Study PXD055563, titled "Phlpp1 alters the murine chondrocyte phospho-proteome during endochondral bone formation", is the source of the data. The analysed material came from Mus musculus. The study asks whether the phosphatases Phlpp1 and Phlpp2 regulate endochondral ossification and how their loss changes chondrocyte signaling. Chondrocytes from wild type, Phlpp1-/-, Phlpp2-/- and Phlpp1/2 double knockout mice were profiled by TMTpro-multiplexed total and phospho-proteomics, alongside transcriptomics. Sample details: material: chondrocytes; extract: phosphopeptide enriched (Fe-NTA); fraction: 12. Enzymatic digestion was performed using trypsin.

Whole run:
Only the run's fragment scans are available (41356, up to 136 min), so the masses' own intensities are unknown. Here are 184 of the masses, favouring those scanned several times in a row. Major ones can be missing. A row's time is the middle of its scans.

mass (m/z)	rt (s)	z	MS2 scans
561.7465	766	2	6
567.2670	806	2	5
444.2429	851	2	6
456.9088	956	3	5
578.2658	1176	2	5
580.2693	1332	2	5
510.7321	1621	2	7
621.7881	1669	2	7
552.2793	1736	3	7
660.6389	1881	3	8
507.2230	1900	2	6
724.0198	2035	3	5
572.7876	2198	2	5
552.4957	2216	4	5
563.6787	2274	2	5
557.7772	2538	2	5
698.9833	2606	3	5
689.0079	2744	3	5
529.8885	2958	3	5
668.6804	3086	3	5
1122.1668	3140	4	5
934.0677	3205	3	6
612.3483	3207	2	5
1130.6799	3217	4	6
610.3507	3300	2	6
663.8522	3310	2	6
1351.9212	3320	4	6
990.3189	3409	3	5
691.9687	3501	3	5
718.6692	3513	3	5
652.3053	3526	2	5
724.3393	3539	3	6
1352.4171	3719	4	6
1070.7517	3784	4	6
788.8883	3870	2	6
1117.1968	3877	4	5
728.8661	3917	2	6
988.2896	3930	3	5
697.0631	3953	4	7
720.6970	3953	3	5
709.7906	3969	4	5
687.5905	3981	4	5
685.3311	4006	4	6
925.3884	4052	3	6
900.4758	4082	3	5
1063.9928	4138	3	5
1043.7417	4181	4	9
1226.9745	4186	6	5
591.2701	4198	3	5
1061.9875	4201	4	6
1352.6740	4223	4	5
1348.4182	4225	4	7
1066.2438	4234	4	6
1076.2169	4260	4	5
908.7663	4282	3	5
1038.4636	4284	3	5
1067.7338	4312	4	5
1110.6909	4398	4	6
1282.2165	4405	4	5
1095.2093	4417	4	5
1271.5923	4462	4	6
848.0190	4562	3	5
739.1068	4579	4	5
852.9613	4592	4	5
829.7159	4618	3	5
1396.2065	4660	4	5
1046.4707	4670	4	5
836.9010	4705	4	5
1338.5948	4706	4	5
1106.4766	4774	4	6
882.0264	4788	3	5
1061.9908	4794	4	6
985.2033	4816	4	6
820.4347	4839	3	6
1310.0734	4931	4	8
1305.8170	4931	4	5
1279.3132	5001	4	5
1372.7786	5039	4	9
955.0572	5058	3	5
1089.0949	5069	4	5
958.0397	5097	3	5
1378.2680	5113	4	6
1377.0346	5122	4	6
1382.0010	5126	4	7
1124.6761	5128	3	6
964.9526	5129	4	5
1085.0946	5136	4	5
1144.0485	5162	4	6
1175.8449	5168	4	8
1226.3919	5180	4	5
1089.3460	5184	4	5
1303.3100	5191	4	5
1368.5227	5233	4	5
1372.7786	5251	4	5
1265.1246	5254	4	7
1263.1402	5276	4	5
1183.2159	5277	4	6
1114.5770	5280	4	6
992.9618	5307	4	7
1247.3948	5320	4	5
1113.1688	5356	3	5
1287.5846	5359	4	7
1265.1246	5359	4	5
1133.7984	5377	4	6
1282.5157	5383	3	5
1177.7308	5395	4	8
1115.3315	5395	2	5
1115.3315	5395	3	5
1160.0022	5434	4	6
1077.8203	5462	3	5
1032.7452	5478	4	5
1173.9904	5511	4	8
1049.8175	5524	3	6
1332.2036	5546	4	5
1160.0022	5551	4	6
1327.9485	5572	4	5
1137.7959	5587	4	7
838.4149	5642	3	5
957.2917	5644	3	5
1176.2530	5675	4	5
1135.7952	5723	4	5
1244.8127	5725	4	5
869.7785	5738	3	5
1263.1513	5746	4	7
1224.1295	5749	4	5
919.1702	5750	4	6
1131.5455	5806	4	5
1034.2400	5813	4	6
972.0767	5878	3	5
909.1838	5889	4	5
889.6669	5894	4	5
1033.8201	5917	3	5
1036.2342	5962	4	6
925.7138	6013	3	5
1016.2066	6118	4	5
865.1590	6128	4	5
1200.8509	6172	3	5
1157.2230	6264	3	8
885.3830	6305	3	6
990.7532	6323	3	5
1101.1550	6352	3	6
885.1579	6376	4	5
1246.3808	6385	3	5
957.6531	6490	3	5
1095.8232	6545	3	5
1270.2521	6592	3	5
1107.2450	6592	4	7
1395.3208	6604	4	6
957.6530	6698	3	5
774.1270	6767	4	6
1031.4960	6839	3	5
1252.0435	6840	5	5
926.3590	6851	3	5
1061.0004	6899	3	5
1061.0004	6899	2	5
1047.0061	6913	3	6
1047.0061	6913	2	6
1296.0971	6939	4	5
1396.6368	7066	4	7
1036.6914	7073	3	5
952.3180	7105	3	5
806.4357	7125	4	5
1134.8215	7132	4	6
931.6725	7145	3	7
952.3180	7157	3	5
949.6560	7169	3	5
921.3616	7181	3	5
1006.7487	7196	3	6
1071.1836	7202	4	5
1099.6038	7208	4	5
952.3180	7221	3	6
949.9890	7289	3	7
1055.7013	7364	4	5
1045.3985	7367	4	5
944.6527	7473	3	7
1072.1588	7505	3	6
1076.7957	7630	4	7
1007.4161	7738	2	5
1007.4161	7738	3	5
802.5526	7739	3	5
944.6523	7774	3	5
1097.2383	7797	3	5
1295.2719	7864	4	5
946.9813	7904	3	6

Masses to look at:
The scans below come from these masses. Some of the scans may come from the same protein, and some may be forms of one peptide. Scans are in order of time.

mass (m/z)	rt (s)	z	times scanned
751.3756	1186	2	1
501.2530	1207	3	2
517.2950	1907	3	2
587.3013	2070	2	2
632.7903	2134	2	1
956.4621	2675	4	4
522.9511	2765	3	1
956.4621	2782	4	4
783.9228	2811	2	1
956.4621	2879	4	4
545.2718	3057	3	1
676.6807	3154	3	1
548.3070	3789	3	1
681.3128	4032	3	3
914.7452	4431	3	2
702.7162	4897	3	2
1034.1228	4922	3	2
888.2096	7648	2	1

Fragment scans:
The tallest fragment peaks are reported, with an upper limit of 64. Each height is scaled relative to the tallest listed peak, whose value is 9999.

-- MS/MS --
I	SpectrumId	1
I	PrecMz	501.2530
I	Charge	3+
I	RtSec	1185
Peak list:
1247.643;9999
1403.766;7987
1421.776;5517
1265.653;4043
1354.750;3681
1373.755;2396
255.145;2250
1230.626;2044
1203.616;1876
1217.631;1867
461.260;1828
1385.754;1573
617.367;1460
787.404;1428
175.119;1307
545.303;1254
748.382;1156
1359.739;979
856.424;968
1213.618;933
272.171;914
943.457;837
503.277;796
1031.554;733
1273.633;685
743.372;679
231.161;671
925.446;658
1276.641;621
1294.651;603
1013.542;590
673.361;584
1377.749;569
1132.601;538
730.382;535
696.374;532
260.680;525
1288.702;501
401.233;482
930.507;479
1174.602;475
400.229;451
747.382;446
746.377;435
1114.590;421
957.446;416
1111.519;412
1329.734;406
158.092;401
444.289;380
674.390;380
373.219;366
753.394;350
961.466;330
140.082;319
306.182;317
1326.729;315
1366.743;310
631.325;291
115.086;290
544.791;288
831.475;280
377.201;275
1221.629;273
Candidates:
#1 (tmtpro)-RSS(ph)GGGAATTPR (0.75)
#2 (tmtpro)-RS(ph)SGGGAATTPR (0.25)
Source protein: RNA-binding protein MEX3D (Mex3d, Q3UE17)
Assigned peaks for the leading candidate:
158.092: y1-17
175.119: y1
231.161: b1(2+)
255.145: y2-17
272.171: y2
373.219: y3
545.303: y5
617.367: b3-98
673.361: y7
674.390: b4-98
730.382: y8
787.404: y9
856.424: y10-98
930.507: b8-98
943.457: y11-98
957.446: b7
1031.554: b9-98
1111.519: b9-18
1132.601: b10-98

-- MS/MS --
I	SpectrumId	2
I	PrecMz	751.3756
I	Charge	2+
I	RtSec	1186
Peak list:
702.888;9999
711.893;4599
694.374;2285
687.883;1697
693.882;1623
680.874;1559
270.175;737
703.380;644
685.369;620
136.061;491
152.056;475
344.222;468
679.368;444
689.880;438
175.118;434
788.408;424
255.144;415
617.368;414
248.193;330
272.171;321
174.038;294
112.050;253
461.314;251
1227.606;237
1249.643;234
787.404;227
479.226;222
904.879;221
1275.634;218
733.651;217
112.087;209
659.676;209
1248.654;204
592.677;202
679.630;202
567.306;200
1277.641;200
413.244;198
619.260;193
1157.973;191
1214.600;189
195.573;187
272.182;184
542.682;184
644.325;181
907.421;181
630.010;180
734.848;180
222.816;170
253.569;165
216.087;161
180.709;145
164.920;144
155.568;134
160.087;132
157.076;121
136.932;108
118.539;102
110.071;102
Candidates:
#1 (tmtpro)-RSS(ph)GGGAATTPR (0.50)
#2 (tmtpro)-RS(ph)SGGGAATTPR (0.40)
Source protein: RNA-binding protein MEX3D (Mex3d, Q3UE17)
Assigned peaks for the leading candidate:
112.087: immonium R-17
175.118: y1
255.144: y2-17
272.171: y2
461.314: b1
479.226: b7(2+)
617.368: b3-98
787.404: y9

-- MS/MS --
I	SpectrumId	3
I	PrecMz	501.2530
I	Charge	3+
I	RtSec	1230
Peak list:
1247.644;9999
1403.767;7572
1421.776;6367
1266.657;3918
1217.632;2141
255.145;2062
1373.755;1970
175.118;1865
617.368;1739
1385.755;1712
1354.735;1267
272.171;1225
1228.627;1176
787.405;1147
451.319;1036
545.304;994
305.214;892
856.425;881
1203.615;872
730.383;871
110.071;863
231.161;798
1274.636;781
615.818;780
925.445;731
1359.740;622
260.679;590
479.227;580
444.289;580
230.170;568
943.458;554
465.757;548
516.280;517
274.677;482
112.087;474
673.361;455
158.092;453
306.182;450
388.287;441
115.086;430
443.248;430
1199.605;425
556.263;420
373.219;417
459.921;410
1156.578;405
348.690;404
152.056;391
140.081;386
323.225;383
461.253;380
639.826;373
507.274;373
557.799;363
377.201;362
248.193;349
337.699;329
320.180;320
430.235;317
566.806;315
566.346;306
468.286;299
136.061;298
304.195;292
Candidates:
#1 (tmtpro)-RSS(ph)GGGAATTPR (0.90)
#2 (tmtpro)-RS(ph)SGGGAATTPR (0.05)
Source protein: RNA-binding protein MEX3D (Mex3d, Q3UE17)
Assigned peaks for the leading candidate:
112.087: immonium R-17
158.092: y1-17
175.118: y1
231.161: b1(2+)
255.145: y2-17
272.171: y2
274.677: b2(2+)
305.214: whole tag
337.699: b4-98(2+)
373.219: y3
430.235: b7-98(2+)
465.757: b8-98(2+)
479.227: b7(2+)
516.280: b9-98(2+)
545.304: y5
556.263: b9-18(2+)
566.806: b10-98(2+)
617.368: b3-98
673.361: y7
730.383: y8
787.405: y9
856.425: y10-98
943.458: y11-98

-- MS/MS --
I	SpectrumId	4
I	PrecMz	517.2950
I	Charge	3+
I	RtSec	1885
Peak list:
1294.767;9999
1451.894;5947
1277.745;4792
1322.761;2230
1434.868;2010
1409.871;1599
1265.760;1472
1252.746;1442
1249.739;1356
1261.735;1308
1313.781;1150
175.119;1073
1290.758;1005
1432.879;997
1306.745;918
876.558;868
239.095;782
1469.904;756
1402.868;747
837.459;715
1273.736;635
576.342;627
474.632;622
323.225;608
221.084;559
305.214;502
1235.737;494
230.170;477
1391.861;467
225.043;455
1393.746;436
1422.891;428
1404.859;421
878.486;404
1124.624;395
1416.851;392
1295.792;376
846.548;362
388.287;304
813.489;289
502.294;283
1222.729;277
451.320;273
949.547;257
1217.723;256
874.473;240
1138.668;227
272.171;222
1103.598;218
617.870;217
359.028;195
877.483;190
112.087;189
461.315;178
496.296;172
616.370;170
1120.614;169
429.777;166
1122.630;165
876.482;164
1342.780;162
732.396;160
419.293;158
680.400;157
Candidates:
#1 (tmtpro)-RDS(ph)SLK(tmtpro)R (0.50)
#2 (tmtpro)-RDSS(ph)LK(tmtpro)R (0.40)
Source protein: Differentially expressed in FDCP 6 (Def6, Q8C2K1)
Assigned peaks for the leading candidate:
112.087: immonium R-17
175.119: y1
305.214: whole tag
461.315: b1
496.296: y6-98(2+)
576.342: b2
732.396: b4-98
876.558: y5-98

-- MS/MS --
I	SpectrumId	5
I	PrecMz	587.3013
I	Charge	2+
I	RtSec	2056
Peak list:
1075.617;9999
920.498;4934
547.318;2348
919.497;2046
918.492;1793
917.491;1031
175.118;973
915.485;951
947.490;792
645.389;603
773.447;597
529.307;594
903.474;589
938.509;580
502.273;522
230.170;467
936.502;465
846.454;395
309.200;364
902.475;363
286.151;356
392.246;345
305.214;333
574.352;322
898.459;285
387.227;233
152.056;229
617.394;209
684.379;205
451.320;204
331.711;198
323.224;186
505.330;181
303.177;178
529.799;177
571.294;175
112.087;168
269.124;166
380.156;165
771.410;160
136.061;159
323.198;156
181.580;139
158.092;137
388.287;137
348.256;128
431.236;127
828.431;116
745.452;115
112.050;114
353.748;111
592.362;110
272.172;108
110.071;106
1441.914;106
Candidates:
#1 (tmtpro)-SIS(ph)AQQR (0.90)
Source protein: Rho guanine nucleotide exchange factor 40 (Arhgef40, Q3UPH7)
Assigned peaks:
112.087: immonium R-17
158.092: y1-17
175.118: y1
286.151: y2-17
303.177: y2
305.214: whole tag
392.246: b1
431.236: y3
502.273: y4
505.330: b2
571.294: y5-98
574.352: b3-98
645.389: b4-98
684.379: y6-98
773.447: b5-98

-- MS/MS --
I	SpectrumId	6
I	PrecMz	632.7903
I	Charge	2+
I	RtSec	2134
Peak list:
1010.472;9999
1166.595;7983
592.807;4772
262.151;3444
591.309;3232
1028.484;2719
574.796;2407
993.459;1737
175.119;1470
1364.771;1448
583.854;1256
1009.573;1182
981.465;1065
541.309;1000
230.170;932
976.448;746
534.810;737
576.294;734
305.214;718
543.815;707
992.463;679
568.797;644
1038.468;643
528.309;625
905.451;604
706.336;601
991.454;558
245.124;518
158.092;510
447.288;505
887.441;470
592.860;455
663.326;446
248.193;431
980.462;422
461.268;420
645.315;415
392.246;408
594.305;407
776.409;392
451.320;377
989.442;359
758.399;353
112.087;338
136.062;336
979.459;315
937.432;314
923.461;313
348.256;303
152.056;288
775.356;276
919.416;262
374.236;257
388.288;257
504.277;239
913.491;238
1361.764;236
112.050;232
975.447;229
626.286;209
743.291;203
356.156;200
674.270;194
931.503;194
Candidates:
#1 (tmtpro)-SS(ph)DSLESR (0.95)
Source protein: Torsin-1A-interacting protein 1 (Tor1aip1, Q921T2)
Assigned peaks:
112.087: immonium R-17
158.092: y1-17
175.119: y1
245.124: y2-17
262.151: y2
305.214: whole tag
392.246: b1
461.268: b2-98
504.277: y4
576.294: b3-98
591.309: y5
663.326: b4-98
674.270: b3
706.336: y6
743.291: b4-18
775.356: y7-98
776.409: b5-98
905.451: b6-98

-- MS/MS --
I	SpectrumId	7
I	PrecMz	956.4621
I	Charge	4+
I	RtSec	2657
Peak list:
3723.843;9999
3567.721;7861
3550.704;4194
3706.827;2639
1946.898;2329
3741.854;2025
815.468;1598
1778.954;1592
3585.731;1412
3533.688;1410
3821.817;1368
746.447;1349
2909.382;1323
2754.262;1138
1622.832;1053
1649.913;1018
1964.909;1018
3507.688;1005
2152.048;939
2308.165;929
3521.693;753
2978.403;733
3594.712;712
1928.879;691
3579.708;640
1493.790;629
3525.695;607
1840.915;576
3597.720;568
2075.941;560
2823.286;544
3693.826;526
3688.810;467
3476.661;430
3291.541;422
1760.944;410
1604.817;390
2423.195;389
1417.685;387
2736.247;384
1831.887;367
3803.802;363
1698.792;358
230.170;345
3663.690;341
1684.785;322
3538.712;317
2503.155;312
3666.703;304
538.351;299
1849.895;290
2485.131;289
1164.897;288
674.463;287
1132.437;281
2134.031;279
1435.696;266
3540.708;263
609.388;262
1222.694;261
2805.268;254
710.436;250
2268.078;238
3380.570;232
Candidates:
#1 (tmtpro)-GLRDS(ph)PSSSEDREEDEPSSRPVTSQTASK(tmtpro) (0.75)
#2 (tmtpro)-GLRDSPS(ph)SSEDREEDEPSSRPVTSQTASK(tmtpro) (0.05)
#3 (tmtpro)-GLRDSPSS(ph)SEDREEDEPSSRPVTSQTASK(tmtpro) (0.05)
Source protein: Torsin-1A-interacting protein 1 (Tor1aip1, Q921T2)
Assigned peaks for the leading candidate:
538.351: y2
609.388: y3
710.436: y4
746.447: b4
815.468: b5-98
1222.694: y9
1417.685: b11-98
1649.913: y13
1760.944: y14-18
1778.954: y14
1831.887: b14-98
1946.898: b15-98
2075.941: b16-98
2152.048: y17
2308.165: y18
2423.195: y19
2503.155: b20-98

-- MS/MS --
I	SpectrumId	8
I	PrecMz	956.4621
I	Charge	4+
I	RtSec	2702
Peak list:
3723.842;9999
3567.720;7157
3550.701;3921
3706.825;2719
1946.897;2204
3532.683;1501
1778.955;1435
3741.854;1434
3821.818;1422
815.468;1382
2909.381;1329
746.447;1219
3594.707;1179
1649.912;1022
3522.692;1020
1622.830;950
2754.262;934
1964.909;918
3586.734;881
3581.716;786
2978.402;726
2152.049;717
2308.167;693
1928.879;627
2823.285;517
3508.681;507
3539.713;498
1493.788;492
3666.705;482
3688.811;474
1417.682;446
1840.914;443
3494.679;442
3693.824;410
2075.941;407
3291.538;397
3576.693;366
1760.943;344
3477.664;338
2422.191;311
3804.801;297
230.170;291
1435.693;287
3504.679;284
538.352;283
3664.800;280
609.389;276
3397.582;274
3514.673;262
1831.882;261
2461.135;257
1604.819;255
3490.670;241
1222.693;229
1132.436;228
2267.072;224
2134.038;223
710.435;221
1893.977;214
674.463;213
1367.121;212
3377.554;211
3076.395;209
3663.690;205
Candidates:
#1 (tmtpro)-GLRDS(ph)PSSSEDREEDEPSSRPVTSQTASK(tmtpro) (0.75)
#2 (tmtpro)-GLRDSPS(ph)SSEDREEDEPSSRPVTSQTASK(tmtpro) (0.05)
#3 (tmtpro)-GLRDSPSS(ph)SEDREEDEPSSRPVTSQTASK(tmtpro) (0.05)
Source protein: Torsin-1A-interacting protein 1 (Tor1aip1, Q921T2)
Assigned peaks for the leading candidate:
538.352: y2
609.389: y3
710.435: y4
746.447: b4
815.468: b5-98
1222.693: y9
1417.682: b11-98
1649.912: y13
1760.943: y14-18
1778.955: y14
1831.882: b14-98
1893.977: y15
1946.897: b15-98
2075.941: b16-98
2134.038: y17-18
2152.049: y17
2308.167: y18

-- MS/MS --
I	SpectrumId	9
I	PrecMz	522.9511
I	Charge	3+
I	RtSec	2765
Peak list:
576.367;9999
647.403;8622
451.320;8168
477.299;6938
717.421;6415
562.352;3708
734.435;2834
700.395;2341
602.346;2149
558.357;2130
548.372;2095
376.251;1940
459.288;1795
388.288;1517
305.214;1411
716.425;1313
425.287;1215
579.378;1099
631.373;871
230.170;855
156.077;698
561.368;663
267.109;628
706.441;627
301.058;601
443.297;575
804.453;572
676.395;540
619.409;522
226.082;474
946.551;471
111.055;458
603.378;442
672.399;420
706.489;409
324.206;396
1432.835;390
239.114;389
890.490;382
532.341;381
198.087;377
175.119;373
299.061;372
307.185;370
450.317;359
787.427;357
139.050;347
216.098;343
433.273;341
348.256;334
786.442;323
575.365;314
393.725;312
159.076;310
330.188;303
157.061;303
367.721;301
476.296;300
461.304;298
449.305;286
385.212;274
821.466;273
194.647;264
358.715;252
Candidates:
#1 (tmtpro)-ATVASSS(ph)QK(tmtpro) (0.90)
#2 (tmtpro)-ATVASS(ph)SQK(tmtpro) (0.05)
Source protein: Septin-9 (Septin9, Q80UG5)
Assigned peaks for the leading candidate:
159.076: AS internal
305.214: whole tag
348.256: a1
376.251: b1
449.305: a2
451.320: y1
459.288: b2-18
477.299: b2
548.372: a3
558.357: b3-18
561.368: y2-18
562.352: y2-17
576.367: b3
579.378: y2
619.409: a4
647.403: b4
706.441: a5
716.425: b5-18
734.435: b5
821.466: b6
890.490: b7-98

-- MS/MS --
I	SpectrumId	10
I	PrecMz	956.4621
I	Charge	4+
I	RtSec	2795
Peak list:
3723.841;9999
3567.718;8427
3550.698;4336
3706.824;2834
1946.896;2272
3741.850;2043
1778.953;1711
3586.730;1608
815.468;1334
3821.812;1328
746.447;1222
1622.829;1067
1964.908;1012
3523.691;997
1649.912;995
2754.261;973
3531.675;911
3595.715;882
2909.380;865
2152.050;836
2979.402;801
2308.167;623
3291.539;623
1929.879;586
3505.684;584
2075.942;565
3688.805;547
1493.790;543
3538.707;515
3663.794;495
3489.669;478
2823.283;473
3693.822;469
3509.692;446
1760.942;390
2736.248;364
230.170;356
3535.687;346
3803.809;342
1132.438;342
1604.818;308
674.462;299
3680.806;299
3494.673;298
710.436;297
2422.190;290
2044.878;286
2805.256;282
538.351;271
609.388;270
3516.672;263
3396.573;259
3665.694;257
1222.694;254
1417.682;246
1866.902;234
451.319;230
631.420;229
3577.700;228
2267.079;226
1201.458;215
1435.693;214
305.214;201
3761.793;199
Candidates:
#1 (tmtpro)-GLRDS(ph)PSSSEDREEDEPSSRPVTSQTASK(tmtpro) (0.75)
Source protein: Torsin-1A-interacting protein 1 (Tor1aip1, Q921T2), if the peptide is right
Assigned peaks:
305.214: whole tag
451.319: y1
538.351: y2
609.388: y3
631.420: b3
710.436: y4
746.447: b4
815.468: b5-98
1222.694: y9
1417.682: b11-98
1649.912: y13
1760.942: y14-18
1778.953: y14
1946.896: b15-98
2044.878: b15
2075.942: b16-98
2152.050: y17
2308.167: y18
2979.402: y25-98

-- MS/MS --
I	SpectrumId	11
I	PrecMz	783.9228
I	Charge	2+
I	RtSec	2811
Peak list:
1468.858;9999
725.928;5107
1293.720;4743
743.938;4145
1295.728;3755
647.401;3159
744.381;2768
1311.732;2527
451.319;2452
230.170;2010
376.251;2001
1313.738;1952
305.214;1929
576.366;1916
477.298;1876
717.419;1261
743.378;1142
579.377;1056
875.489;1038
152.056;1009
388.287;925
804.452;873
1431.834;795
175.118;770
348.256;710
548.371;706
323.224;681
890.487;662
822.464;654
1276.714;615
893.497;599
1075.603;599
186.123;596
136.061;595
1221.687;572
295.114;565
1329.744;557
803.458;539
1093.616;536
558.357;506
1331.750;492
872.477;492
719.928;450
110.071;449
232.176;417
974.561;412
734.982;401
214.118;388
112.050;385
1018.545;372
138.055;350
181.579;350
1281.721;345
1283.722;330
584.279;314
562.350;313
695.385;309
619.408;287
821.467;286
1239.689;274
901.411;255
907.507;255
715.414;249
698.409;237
Same neutral mass as scan 9, at another charge. The peaks in common include that scan's b1, b2, b3, b4, b6, y1 and y2.
Candidates:
#1 (tmtpro)-ATVASSS(ph)QK(tmtpro) (0.80)
#2 (tmtpro)-ATVASS(ph)SQK(tmtpro) (0.10)
#3 (tmtpro)-ATVAS(ph)SSQK(tmtpro) (0.10)
Source protein: Septin-9 (Septin9, Q80UG5)
Assigned peaks for the leading candidate:
305.214: whole tag
348.256: a1
376.251: b1
451.319: y1
477.298: b2
548.371: a3
558.357: b3-18
562.350: y2-17
576.366: b3
579.377: y2
619.408: a4
647.401: b4
803.458: b6-18
821.467: b6
822.464: y5-98
890.487: b7-98
893.497: y6-98
1018.545: b8-98
1093.616: y8-98

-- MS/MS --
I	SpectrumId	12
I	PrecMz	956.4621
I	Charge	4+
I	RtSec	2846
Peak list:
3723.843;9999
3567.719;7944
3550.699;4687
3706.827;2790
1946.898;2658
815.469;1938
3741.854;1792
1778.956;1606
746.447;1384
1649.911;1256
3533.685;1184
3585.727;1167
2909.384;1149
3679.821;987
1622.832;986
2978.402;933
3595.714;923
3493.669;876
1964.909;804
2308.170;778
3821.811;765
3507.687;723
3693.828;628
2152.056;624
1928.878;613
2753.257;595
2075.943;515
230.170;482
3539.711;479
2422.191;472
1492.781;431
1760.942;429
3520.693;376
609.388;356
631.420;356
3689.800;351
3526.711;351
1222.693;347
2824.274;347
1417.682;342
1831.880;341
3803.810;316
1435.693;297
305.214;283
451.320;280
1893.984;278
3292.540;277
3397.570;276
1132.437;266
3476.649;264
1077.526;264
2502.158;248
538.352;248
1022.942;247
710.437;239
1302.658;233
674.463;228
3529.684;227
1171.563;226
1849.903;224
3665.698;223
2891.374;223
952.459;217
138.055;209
Candidates:
#1 (tmtpro)-GLRDS(ph)PSSSEDREEDEPSSRPVTSQTASK(tmtpro) (0.85)
#2 (tmtpro)-GLRDSPS(ph)SSEDREEDEPSSRPVTSQTASK(tmtpro) (0.05)
#3 (tmtpro)-GLRDSPSS(ph)SEDREEDEPSSRPVTSQTASK(tmtpro) (0.05)
Source protein: Torsin-1A-interacting protein 1 (Tor1aip1, Q921T2)
Assigned peaks for the leading candidate:
305.214: whole tag
451.320: y1
538.352: y2
609.388: y3
631.420: b3
710.437: y4
746.447: b4
815.469: b5-98
1022.942: b15(2+)
1222.693: y9
1302.658: b10-98
1417.682: b11-98
1649.911: y13
1760.942: y14-18
1778.956: y14
1831.880: b14-98
1893.984: y15
1946.898: b15-98
2075.943: b16-98
2152.056: y17
2308.170: y18

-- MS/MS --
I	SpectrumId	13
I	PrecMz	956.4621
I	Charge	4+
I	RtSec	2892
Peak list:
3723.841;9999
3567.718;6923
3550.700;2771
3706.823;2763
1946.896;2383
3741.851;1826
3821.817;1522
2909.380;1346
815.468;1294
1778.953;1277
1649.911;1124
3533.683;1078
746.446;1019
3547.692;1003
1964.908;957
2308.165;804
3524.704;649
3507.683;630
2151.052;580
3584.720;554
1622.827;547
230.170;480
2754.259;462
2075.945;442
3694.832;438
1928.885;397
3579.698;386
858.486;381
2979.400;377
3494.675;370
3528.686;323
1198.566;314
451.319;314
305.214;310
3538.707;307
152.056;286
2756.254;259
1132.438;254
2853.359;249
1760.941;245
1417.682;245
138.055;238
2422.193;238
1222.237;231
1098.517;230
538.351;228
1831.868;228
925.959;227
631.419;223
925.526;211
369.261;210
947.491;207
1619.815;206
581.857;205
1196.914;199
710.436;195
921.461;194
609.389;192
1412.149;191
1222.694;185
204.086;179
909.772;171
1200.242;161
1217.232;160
Same precursor as scan 12. The peaks in common include that scan's y1, y2, y3, y4, y9, y13, y14 and y18.
Candidates:
#1 (tmtpro)-GLRDS(ph)PSSSEDREEDEPSSRPVTSQTASK(tmtpro) (0.80)
Source protein: Torsin-1A-interacting protein 1 (Tor1aip1, Q921T2), if the peptide is right
Assigned peaks:
305.214: whole tag
451.319: y1
538.351: y2
609.389: y3
631.419: b3
710.436: y4
746.446: b4
815.468: b5-98
925.526: y6
947.491: y15(2+)
1222.694: y9
1417.682: b11-98
1649.911: y13
1760.941: y14-18
1778.953: y14
1831.868: b14-98
1946.896: b15-98
2075.945: b16-98
2308.165: y18
2979.400: y25-98

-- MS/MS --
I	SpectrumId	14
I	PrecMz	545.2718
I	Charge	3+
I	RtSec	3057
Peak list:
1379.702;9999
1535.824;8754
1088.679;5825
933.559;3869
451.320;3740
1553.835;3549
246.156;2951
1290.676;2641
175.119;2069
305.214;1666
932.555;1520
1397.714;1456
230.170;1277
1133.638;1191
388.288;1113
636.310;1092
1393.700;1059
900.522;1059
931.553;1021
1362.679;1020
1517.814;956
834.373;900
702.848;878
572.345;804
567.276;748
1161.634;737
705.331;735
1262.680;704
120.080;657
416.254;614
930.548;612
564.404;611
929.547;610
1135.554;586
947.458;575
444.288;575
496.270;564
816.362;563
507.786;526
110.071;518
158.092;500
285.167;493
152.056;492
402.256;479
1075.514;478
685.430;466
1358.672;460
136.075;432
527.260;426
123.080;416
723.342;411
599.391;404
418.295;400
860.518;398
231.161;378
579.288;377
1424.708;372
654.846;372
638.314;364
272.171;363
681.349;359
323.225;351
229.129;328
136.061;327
Candidates:
#1 (tmtpro)-RQLES(ph)GGFEAR (0.99)
Source protein: Exocyst complex component 8 (Exoc8, Q6PGF7)
Assigned peaks:
120.080: immonium F
158.092: y1-17
175.119: y1
229.129: y2-17
231.161: b1(2+)
246.156: y2
305.214: whole tag
416.254: b4(2+)
507.786: b7-98(2+)
572.345: b2-17
579.288: y5
636.310: y6
685.430: b3-17
705.331: y7-98
834.373: y8-98
900.522: b5-98
947.458: y9-98
1075.514: y10-98
1161.634: b8-98
1290.676: b9-98

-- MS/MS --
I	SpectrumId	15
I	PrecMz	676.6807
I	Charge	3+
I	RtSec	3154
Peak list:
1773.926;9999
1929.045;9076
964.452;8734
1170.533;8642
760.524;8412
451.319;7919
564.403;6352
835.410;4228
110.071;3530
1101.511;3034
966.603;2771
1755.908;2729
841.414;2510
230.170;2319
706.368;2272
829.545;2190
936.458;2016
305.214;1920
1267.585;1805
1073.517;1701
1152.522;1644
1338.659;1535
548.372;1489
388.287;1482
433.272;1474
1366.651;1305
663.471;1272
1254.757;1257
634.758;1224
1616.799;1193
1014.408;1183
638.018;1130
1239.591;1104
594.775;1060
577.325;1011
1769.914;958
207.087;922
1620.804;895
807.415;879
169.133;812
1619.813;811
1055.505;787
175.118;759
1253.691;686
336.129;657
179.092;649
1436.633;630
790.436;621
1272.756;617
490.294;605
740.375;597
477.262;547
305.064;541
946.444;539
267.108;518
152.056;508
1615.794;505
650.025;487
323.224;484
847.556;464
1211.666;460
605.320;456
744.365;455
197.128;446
Candidates:
#1 (tmtpro)-QGSEEEHS(ph)PVLK(tmtpro) (0.99)
Source protein: Synaptotagmin-like protein 2 (Sytl2, Q99N50)
Assigned peaks:
110.071: immonium H
169.133: PV-28 internal
197.128: PV internal
267.108: EH internal
305.064: HS(ph) internal
305.214: whole tag
433.272: b1
451.319: y1
490.294: b2
564.403: y2
577.325: b3
634.758: b8(2+)
663.471: y3
706.368: b4
740.375: b11-98(2+)
760.524: y4
807.415: a5
829.545: y5-98
835.410: b5
936.458: a6
946.444: b6-18
964.452: b6
966.603: y6-98
1073.517: a7
1101.511: b7
1170.533: b8-98
1267.585: b9-98
1366.651: b10-98

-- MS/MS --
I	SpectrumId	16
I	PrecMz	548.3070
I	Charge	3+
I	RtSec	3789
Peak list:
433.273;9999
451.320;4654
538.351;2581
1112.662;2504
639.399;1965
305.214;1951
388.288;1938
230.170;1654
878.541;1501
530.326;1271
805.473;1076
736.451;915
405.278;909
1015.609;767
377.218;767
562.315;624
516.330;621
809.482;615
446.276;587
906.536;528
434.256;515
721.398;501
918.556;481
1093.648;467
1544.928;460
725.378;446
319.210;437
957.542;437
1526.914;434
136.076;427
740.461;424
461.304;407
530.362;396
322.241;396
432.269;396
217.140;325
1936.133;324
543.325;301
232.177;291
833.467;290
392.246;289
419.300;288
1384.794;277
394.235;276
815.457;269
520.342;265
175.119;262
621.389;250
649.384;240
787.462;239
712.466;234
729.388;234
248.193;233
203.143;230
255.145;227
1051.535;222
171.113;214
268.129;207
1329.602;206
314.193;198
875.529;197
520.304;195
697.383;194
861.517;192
Candidates:
#1 (tmtpro)-QPPIS(ph)PTSK(tmtpro) (0.99)
Source protein: Ankyrin-2 (Ank2, Q8C8R3)
Assigned peaks:
305.214: whole tag
405.278: a1
433.273: b1
451.320: y1
520.342: y2-18
530.326: b2
538.351: y2
621.389: y3-18
639.399: y3
712.466: a4
736.451: y4
740.461: b4
805.473: y5-98
809.482: b5-98
906.536: b6-98
918.556: y6-98
1015.609: y7-98
1112.662: y8-98

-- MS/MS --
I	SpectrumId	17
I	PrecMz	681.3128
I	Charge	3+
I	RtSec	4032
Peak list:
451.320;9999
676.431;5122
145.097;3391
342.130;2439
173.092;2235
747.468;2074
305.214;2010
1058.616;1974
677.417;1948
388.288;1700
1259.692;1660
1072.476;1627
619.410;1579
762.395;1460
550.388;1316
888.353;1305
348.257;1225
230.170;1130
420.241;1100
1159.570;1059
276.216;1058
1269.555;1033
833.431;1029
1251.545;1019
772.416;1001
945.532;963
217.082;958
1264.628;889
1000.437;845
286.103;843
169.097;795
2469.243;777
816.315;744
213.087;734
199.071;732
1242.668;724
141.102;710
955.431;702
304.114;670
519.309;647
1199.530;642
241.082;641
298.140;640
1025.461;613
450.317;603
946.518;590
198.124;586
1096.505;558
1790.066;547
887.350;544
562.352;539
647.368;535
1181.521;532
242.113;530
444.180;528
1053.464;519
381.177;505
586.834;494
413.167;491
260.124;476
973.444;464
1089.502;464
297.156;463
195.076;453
Candidates: none found

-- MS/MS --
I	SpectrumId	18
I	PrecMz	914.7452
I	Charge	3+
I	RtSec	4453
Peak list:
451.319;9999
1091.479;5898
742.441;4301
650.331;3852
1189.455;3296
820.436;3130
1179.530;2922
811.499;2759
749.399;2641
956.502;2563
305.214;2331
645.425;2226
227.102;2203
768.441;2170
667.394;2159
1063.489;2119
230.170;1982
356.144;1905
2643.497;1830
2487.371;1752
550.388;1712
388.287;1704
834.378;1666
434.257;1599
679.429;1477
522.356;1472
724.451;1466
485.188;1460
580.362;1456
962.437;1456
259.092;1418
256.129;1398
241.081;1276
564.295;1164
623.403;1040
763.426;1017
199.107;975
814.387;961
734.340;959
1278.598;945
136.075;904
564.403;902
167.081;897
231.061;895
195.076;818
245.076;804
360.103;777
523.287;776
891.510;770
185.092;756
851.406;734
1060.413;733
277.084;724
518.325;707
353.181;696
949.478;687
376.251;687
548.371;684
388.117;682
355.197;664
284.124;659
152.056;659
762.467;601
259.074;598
Candidates:
#1 (tmtpro)-ESES(ph)DQEPEEEIGMTSEK(tmtpro) (0.95)
Source protein: Ankyrin-2 (Ank2, Q8C8R3)
Assigned peaks:
305.214: whole tag
356.144: EPE internal
434.257: b1
451.319: y1
485.188: EPEE internal
580.362: y2
650.331: b3
667.394: y3
768.441: y4
834.378: b5-98
956.502: y6
962.437: b6-98
1060.413: b6
1091.479: b7-98
1189.455: b7

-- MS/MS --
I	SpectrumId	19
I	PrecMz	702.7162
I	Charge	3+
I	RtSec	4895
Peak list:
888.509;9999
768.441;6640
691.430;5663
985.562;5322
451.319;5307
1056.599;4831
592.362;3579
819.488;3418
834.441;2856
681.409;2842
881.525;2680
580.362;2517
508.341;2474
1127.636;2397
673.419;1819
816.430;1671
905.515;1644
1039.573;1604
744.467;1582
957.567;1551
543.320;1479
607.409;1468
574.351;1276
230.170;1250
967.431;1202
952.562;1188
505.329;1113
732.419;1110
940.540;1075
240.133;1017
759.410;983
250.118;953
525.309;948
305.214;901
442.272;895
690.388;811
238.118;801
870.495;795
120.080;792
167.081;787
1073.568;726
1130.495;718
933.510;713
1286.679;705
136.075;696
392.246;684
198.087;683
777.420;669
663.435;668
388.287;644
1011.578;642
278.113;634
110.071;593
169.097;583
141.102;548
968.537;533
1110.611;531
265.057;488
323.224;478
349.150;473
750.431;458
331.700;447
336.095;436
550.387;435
Candidates:
#1 (tmtpro)-SLSVQS(ph)PAALSTEK(tmtpro) (0.99)
Source protein: Protein HIRA (Hira, Q61666)
Assigned peaks:
141.102: PA-28 internal
169.097: PA internal
240.133: PAA internal
265.057: S(ph)P internal
305.214: whole tag
336.095: S(ph)PA internal
392.246: b1
451.319: y1
505.329: b2
574.351: b3-18
580.362: y2
592.362: b3
663.435: a4
673.419: b4-18
681.409: y3
691.430: b4
750.431: y4-18
768.441: y4
819.488: b5
881.525: y5
888.509: b6-98
952.562: y6
985.562: b7-98
1056.599: b8-98
1127.636: b9-98

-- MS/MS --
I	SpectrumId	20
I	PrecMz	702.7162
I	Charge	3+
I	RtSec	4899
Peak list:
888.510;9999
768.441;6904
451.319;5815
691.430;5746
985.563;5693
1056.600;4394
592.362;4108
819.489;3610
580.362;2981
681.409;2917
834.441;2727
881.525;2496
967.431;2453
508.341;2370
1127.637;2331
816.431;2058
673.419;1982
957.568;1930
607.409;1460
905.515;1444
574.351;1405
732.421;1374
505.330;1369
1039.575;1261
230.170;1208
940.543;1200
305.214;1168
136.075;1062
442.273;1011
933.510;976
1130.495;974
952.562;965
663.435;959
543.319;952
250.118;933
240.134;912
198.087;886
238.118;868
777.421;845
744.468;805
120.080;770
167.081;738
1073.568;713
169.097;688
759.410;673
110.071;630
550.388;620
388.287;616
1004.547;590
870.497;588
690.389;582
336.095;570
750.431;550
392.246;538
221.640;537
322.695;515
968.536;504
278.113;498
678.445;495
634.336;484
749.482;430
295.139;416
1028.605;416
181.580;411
The same precursor as scan 19 and at about the same time. Recurring here: that scan's b4, b5, y1, y2, y3, y4, y5 and y6.
Candidates:
#1 (tmtpro)-SLSVQS(ph)PAALSTEK(tmtpro) (0.99)
Source protein: Protein HIRA (Hira, Q61666)
Assigned peaks:
169.097: PA internal
240.134: PAA internal
305.214: whole tag
336.095: S(ph)PA internal
392.246: b1
451.319: y1
505.330: b2
574.351: b3-18
580.362: y2
592.362: b3
663.435: a4
673.419: b4-18
681.409: y3
691.430: b4
750.431: y4-18
768.441: y4
819.489: b5
881.525: y5
888.510: b6-98
952.562: y6
985.563: b7-98
1056.600: b8-98
1127.637: b9-98

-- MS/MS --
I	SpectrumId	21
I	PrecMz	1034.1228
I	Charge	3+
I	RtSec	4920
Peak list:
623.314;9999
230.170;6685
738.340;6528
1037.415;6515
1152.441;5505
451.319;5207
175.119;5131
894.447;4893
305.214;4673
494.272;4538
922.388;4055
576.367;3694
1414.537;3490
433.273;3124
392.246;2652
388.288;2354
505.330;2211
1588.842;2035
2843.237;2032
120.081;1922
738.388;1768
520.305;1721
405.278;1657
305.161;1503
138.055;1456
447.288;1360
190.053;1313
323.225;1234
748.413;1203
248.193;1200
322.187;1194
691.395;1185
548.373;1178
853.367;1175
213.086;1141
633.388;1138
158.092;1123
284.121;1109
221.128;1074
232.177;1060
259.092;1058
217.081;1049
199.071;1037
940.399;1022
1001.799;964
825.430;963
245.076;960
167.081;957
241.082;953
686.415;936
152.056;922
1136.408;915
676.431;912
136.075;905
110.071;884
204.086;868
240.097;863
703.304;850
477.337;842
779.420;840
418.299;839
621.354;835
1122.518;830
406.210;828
Candidates:
#1 (tmtpro)-QSTSADFK(tmtpro)DFDDDS(ph)DDEATFR (0.99)
Source protein: Poly(A) binding protein, cytoplasmic 1-like 2A (Pabpc1l2a, A0ABA7IW68)
Assigned peaks:
120.081: immonium F
158.092: y1-17
175.119: y1
217.081: DE-28 internal
245.076: DE internal
305.161: y2-17
305.214: whole tag
322.187: y2
405.278: a1
406.210: y3-17
433.273: b1
494.272: y4
520.305: b2
621.354: b3
623.314: y5
738.340: y6
779.420: b5
853.367: y7
894.447: b6
922.388: y8-98
1037.415: y9-98
1152.441: y10-98
1414.537: y12-98
1588.842: b9

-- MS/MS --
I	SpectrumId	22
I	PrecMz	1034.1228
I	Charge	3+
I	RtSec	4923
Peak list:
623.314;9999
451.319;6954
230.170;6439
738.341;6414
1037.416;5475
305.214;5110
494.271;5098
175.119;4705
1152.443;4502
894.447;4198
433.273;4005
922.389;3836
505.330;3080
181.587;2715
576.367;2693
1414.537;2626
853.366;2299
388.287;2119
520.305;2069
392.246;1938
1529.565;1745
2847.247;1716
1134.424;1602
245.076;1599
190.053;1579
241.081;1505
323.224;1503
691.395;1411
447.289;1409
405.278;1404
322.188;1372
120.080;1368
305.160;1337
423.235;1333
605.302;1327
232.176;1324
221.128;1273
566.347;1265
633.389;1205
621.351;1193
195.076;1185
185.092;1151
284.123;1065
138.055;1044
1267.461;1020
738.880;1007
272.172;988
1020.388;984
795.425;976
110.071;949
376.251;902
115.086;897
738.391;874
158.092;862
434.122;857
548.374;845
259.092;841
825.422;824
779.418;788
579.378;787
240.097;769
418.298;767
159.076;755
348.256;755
The same precursor as scan 21 and at about the same time. Recurring here: scan 21's b5, b6, y1, y2, y4, y5, y6 and y7.
Candidates:
#1 (tmtpro)-QSTSADFK(tmtpro)DFDDDS(ph)DDEATFR (0.99)
Source protein: Poly(A) binding protein, cytoplasmic 1-like 2A (Pabpc1l2a, A0ABA7IW68)
Assigned peaks:
120.080: immonium F
158.092: y1-17
159.076: SA internal
175.119: y1
245.076: DE internal
305.160: y2-17
305.214: whole tag
322.188: y2
405.278: a1
423.235: y3
433.273: b1
494.271: y4
520.305: b2
605.302: y5-18
621.351: b3
623.314: y5
738.341: y6
779.418: b5
853.366: y7
894.447: b6
922.389: y8-98
1037.416: y9-98
1152.443: y10-98
1267.461: y11-98
1414.537: y12-98
1529.565: y13-98

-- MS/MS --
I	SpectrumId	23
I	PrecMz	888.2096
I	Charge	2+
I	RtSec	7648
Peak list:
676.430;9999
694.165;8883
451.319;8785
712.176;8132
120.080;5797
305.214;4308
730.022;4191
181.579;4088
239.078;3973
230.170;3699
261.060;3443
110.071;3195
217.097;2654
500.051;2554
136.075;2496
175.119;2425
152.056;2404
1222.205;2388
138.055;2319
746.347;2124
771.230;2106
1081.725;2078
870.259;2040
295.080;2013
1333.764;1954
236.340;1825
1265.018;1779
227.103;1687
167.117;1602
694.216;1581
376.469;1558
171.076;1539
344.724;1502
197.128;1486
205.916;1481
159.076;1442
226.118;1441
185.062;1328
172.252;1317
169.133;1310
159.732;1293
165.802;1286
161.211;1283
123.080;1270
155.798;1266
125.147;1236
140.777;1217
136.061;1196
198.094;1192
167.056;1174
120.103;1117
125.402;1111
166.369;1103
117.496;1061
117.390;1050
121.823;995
Candidates: no reliable match

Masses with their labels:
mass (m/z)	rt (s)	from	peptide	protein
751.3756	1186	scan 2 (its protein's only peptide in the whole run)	(tmtpro)-RSS(ph)GGGAATTPR (site uncertain)	Mex3d (rests on one peptide)
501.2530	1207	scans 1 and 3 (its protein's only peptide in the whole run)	(tmtpro)-RSS(ph)GGGAATTPR (site uncertain)	Mex3d (rests on one peptide)
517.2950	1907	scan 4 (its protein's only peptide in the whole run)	(tmtpro)-RDS(ph)SLK(tmtpro)R (site uncertain)	Def6 (rests on one peptide)
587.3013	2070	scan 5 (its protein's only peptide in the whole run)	(tmtpro)-SIS(ph)AQQR	Arhgef40 (rests on one peptide)
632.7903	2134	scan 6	(tmtpro)-SS(ph)DSLESR	Tor1aip1
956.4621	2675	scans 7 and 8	(tmtpro)-GLRDS(ph)PSSSEDREEDEPSSRPVTSQTASK(tmtpro) (site uncertain)	Tor1aip1
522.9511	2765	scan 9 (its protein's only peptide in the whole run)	(tmtpro)-ATVASSS(ph)QK(tmtpro) (site uncertain)	Septin9 (rests on one peptide)
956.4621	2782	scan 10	(tmtpro)-GLRDS(ph)PSSSEDREEDEPSSRPVTSQTASK(tmtpro) (uncertain)	Tor1aip1, if the peptide is right
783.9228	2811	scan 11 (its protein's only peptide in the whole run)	(tmtpro)-ATVASSS(ph)QK(tmtpro) (site uncertain)	Septin9 (rests on one peptide)
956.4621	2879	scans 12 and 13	(tmtpro)-GLRDS(ph)PSSSEDREEDEPSSRPVTSQTASK(tmtpro) (site uncertain)	Tor1aip1
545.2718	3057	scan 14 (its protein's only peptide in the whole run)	(tmtpro)-RQLES(ph)GGFEAR	Exoc8 (rests on one peptide)
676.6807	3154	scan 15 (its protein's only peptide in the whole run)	(tmtpro)-QGSEEEHS(ph)PVLK(tmtpro)	Sytl2 (rests on one peptide)
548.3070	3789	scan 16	(tmtpro)-QPPIS(ph)PTSK(tmtpro)	Ank2
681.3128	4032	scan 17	unassigned	-
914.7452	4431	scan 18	(tmtpro)-ESES(ph)DQEPEEEIGMTSEK(tmtpro)	Ank2
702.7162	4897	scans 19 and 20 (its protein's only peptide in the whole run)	(tmtpro)-SLSVQS(ph)PAALSTEK(tmtpro)	Hira (rests on one peptide)
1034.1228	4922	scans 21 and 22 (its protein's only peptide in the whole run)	(tmtpro)-QSTSADFK(tmtpro)DFDDDS(ph)DDEATFR	Pabpc1l2a (rests on one peptide)
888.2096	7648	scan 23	unassigned	-

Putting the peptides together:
- Scans 6, 7, 8 and 12: 2 peptides of Torsin-1A-interacting protein 1 (Tor1aip1, Q921T2). These scans cover residues 147-175 and 252-259 of its 595 residues. Scans 10 and 13 may belong here too.
- Scans 16 and 18: 2 peptides of Ankyrin-2 (Ank2, Q8C8R3). These scans cover residues 1425-1442 and 1932-1940 of its 3898 residues.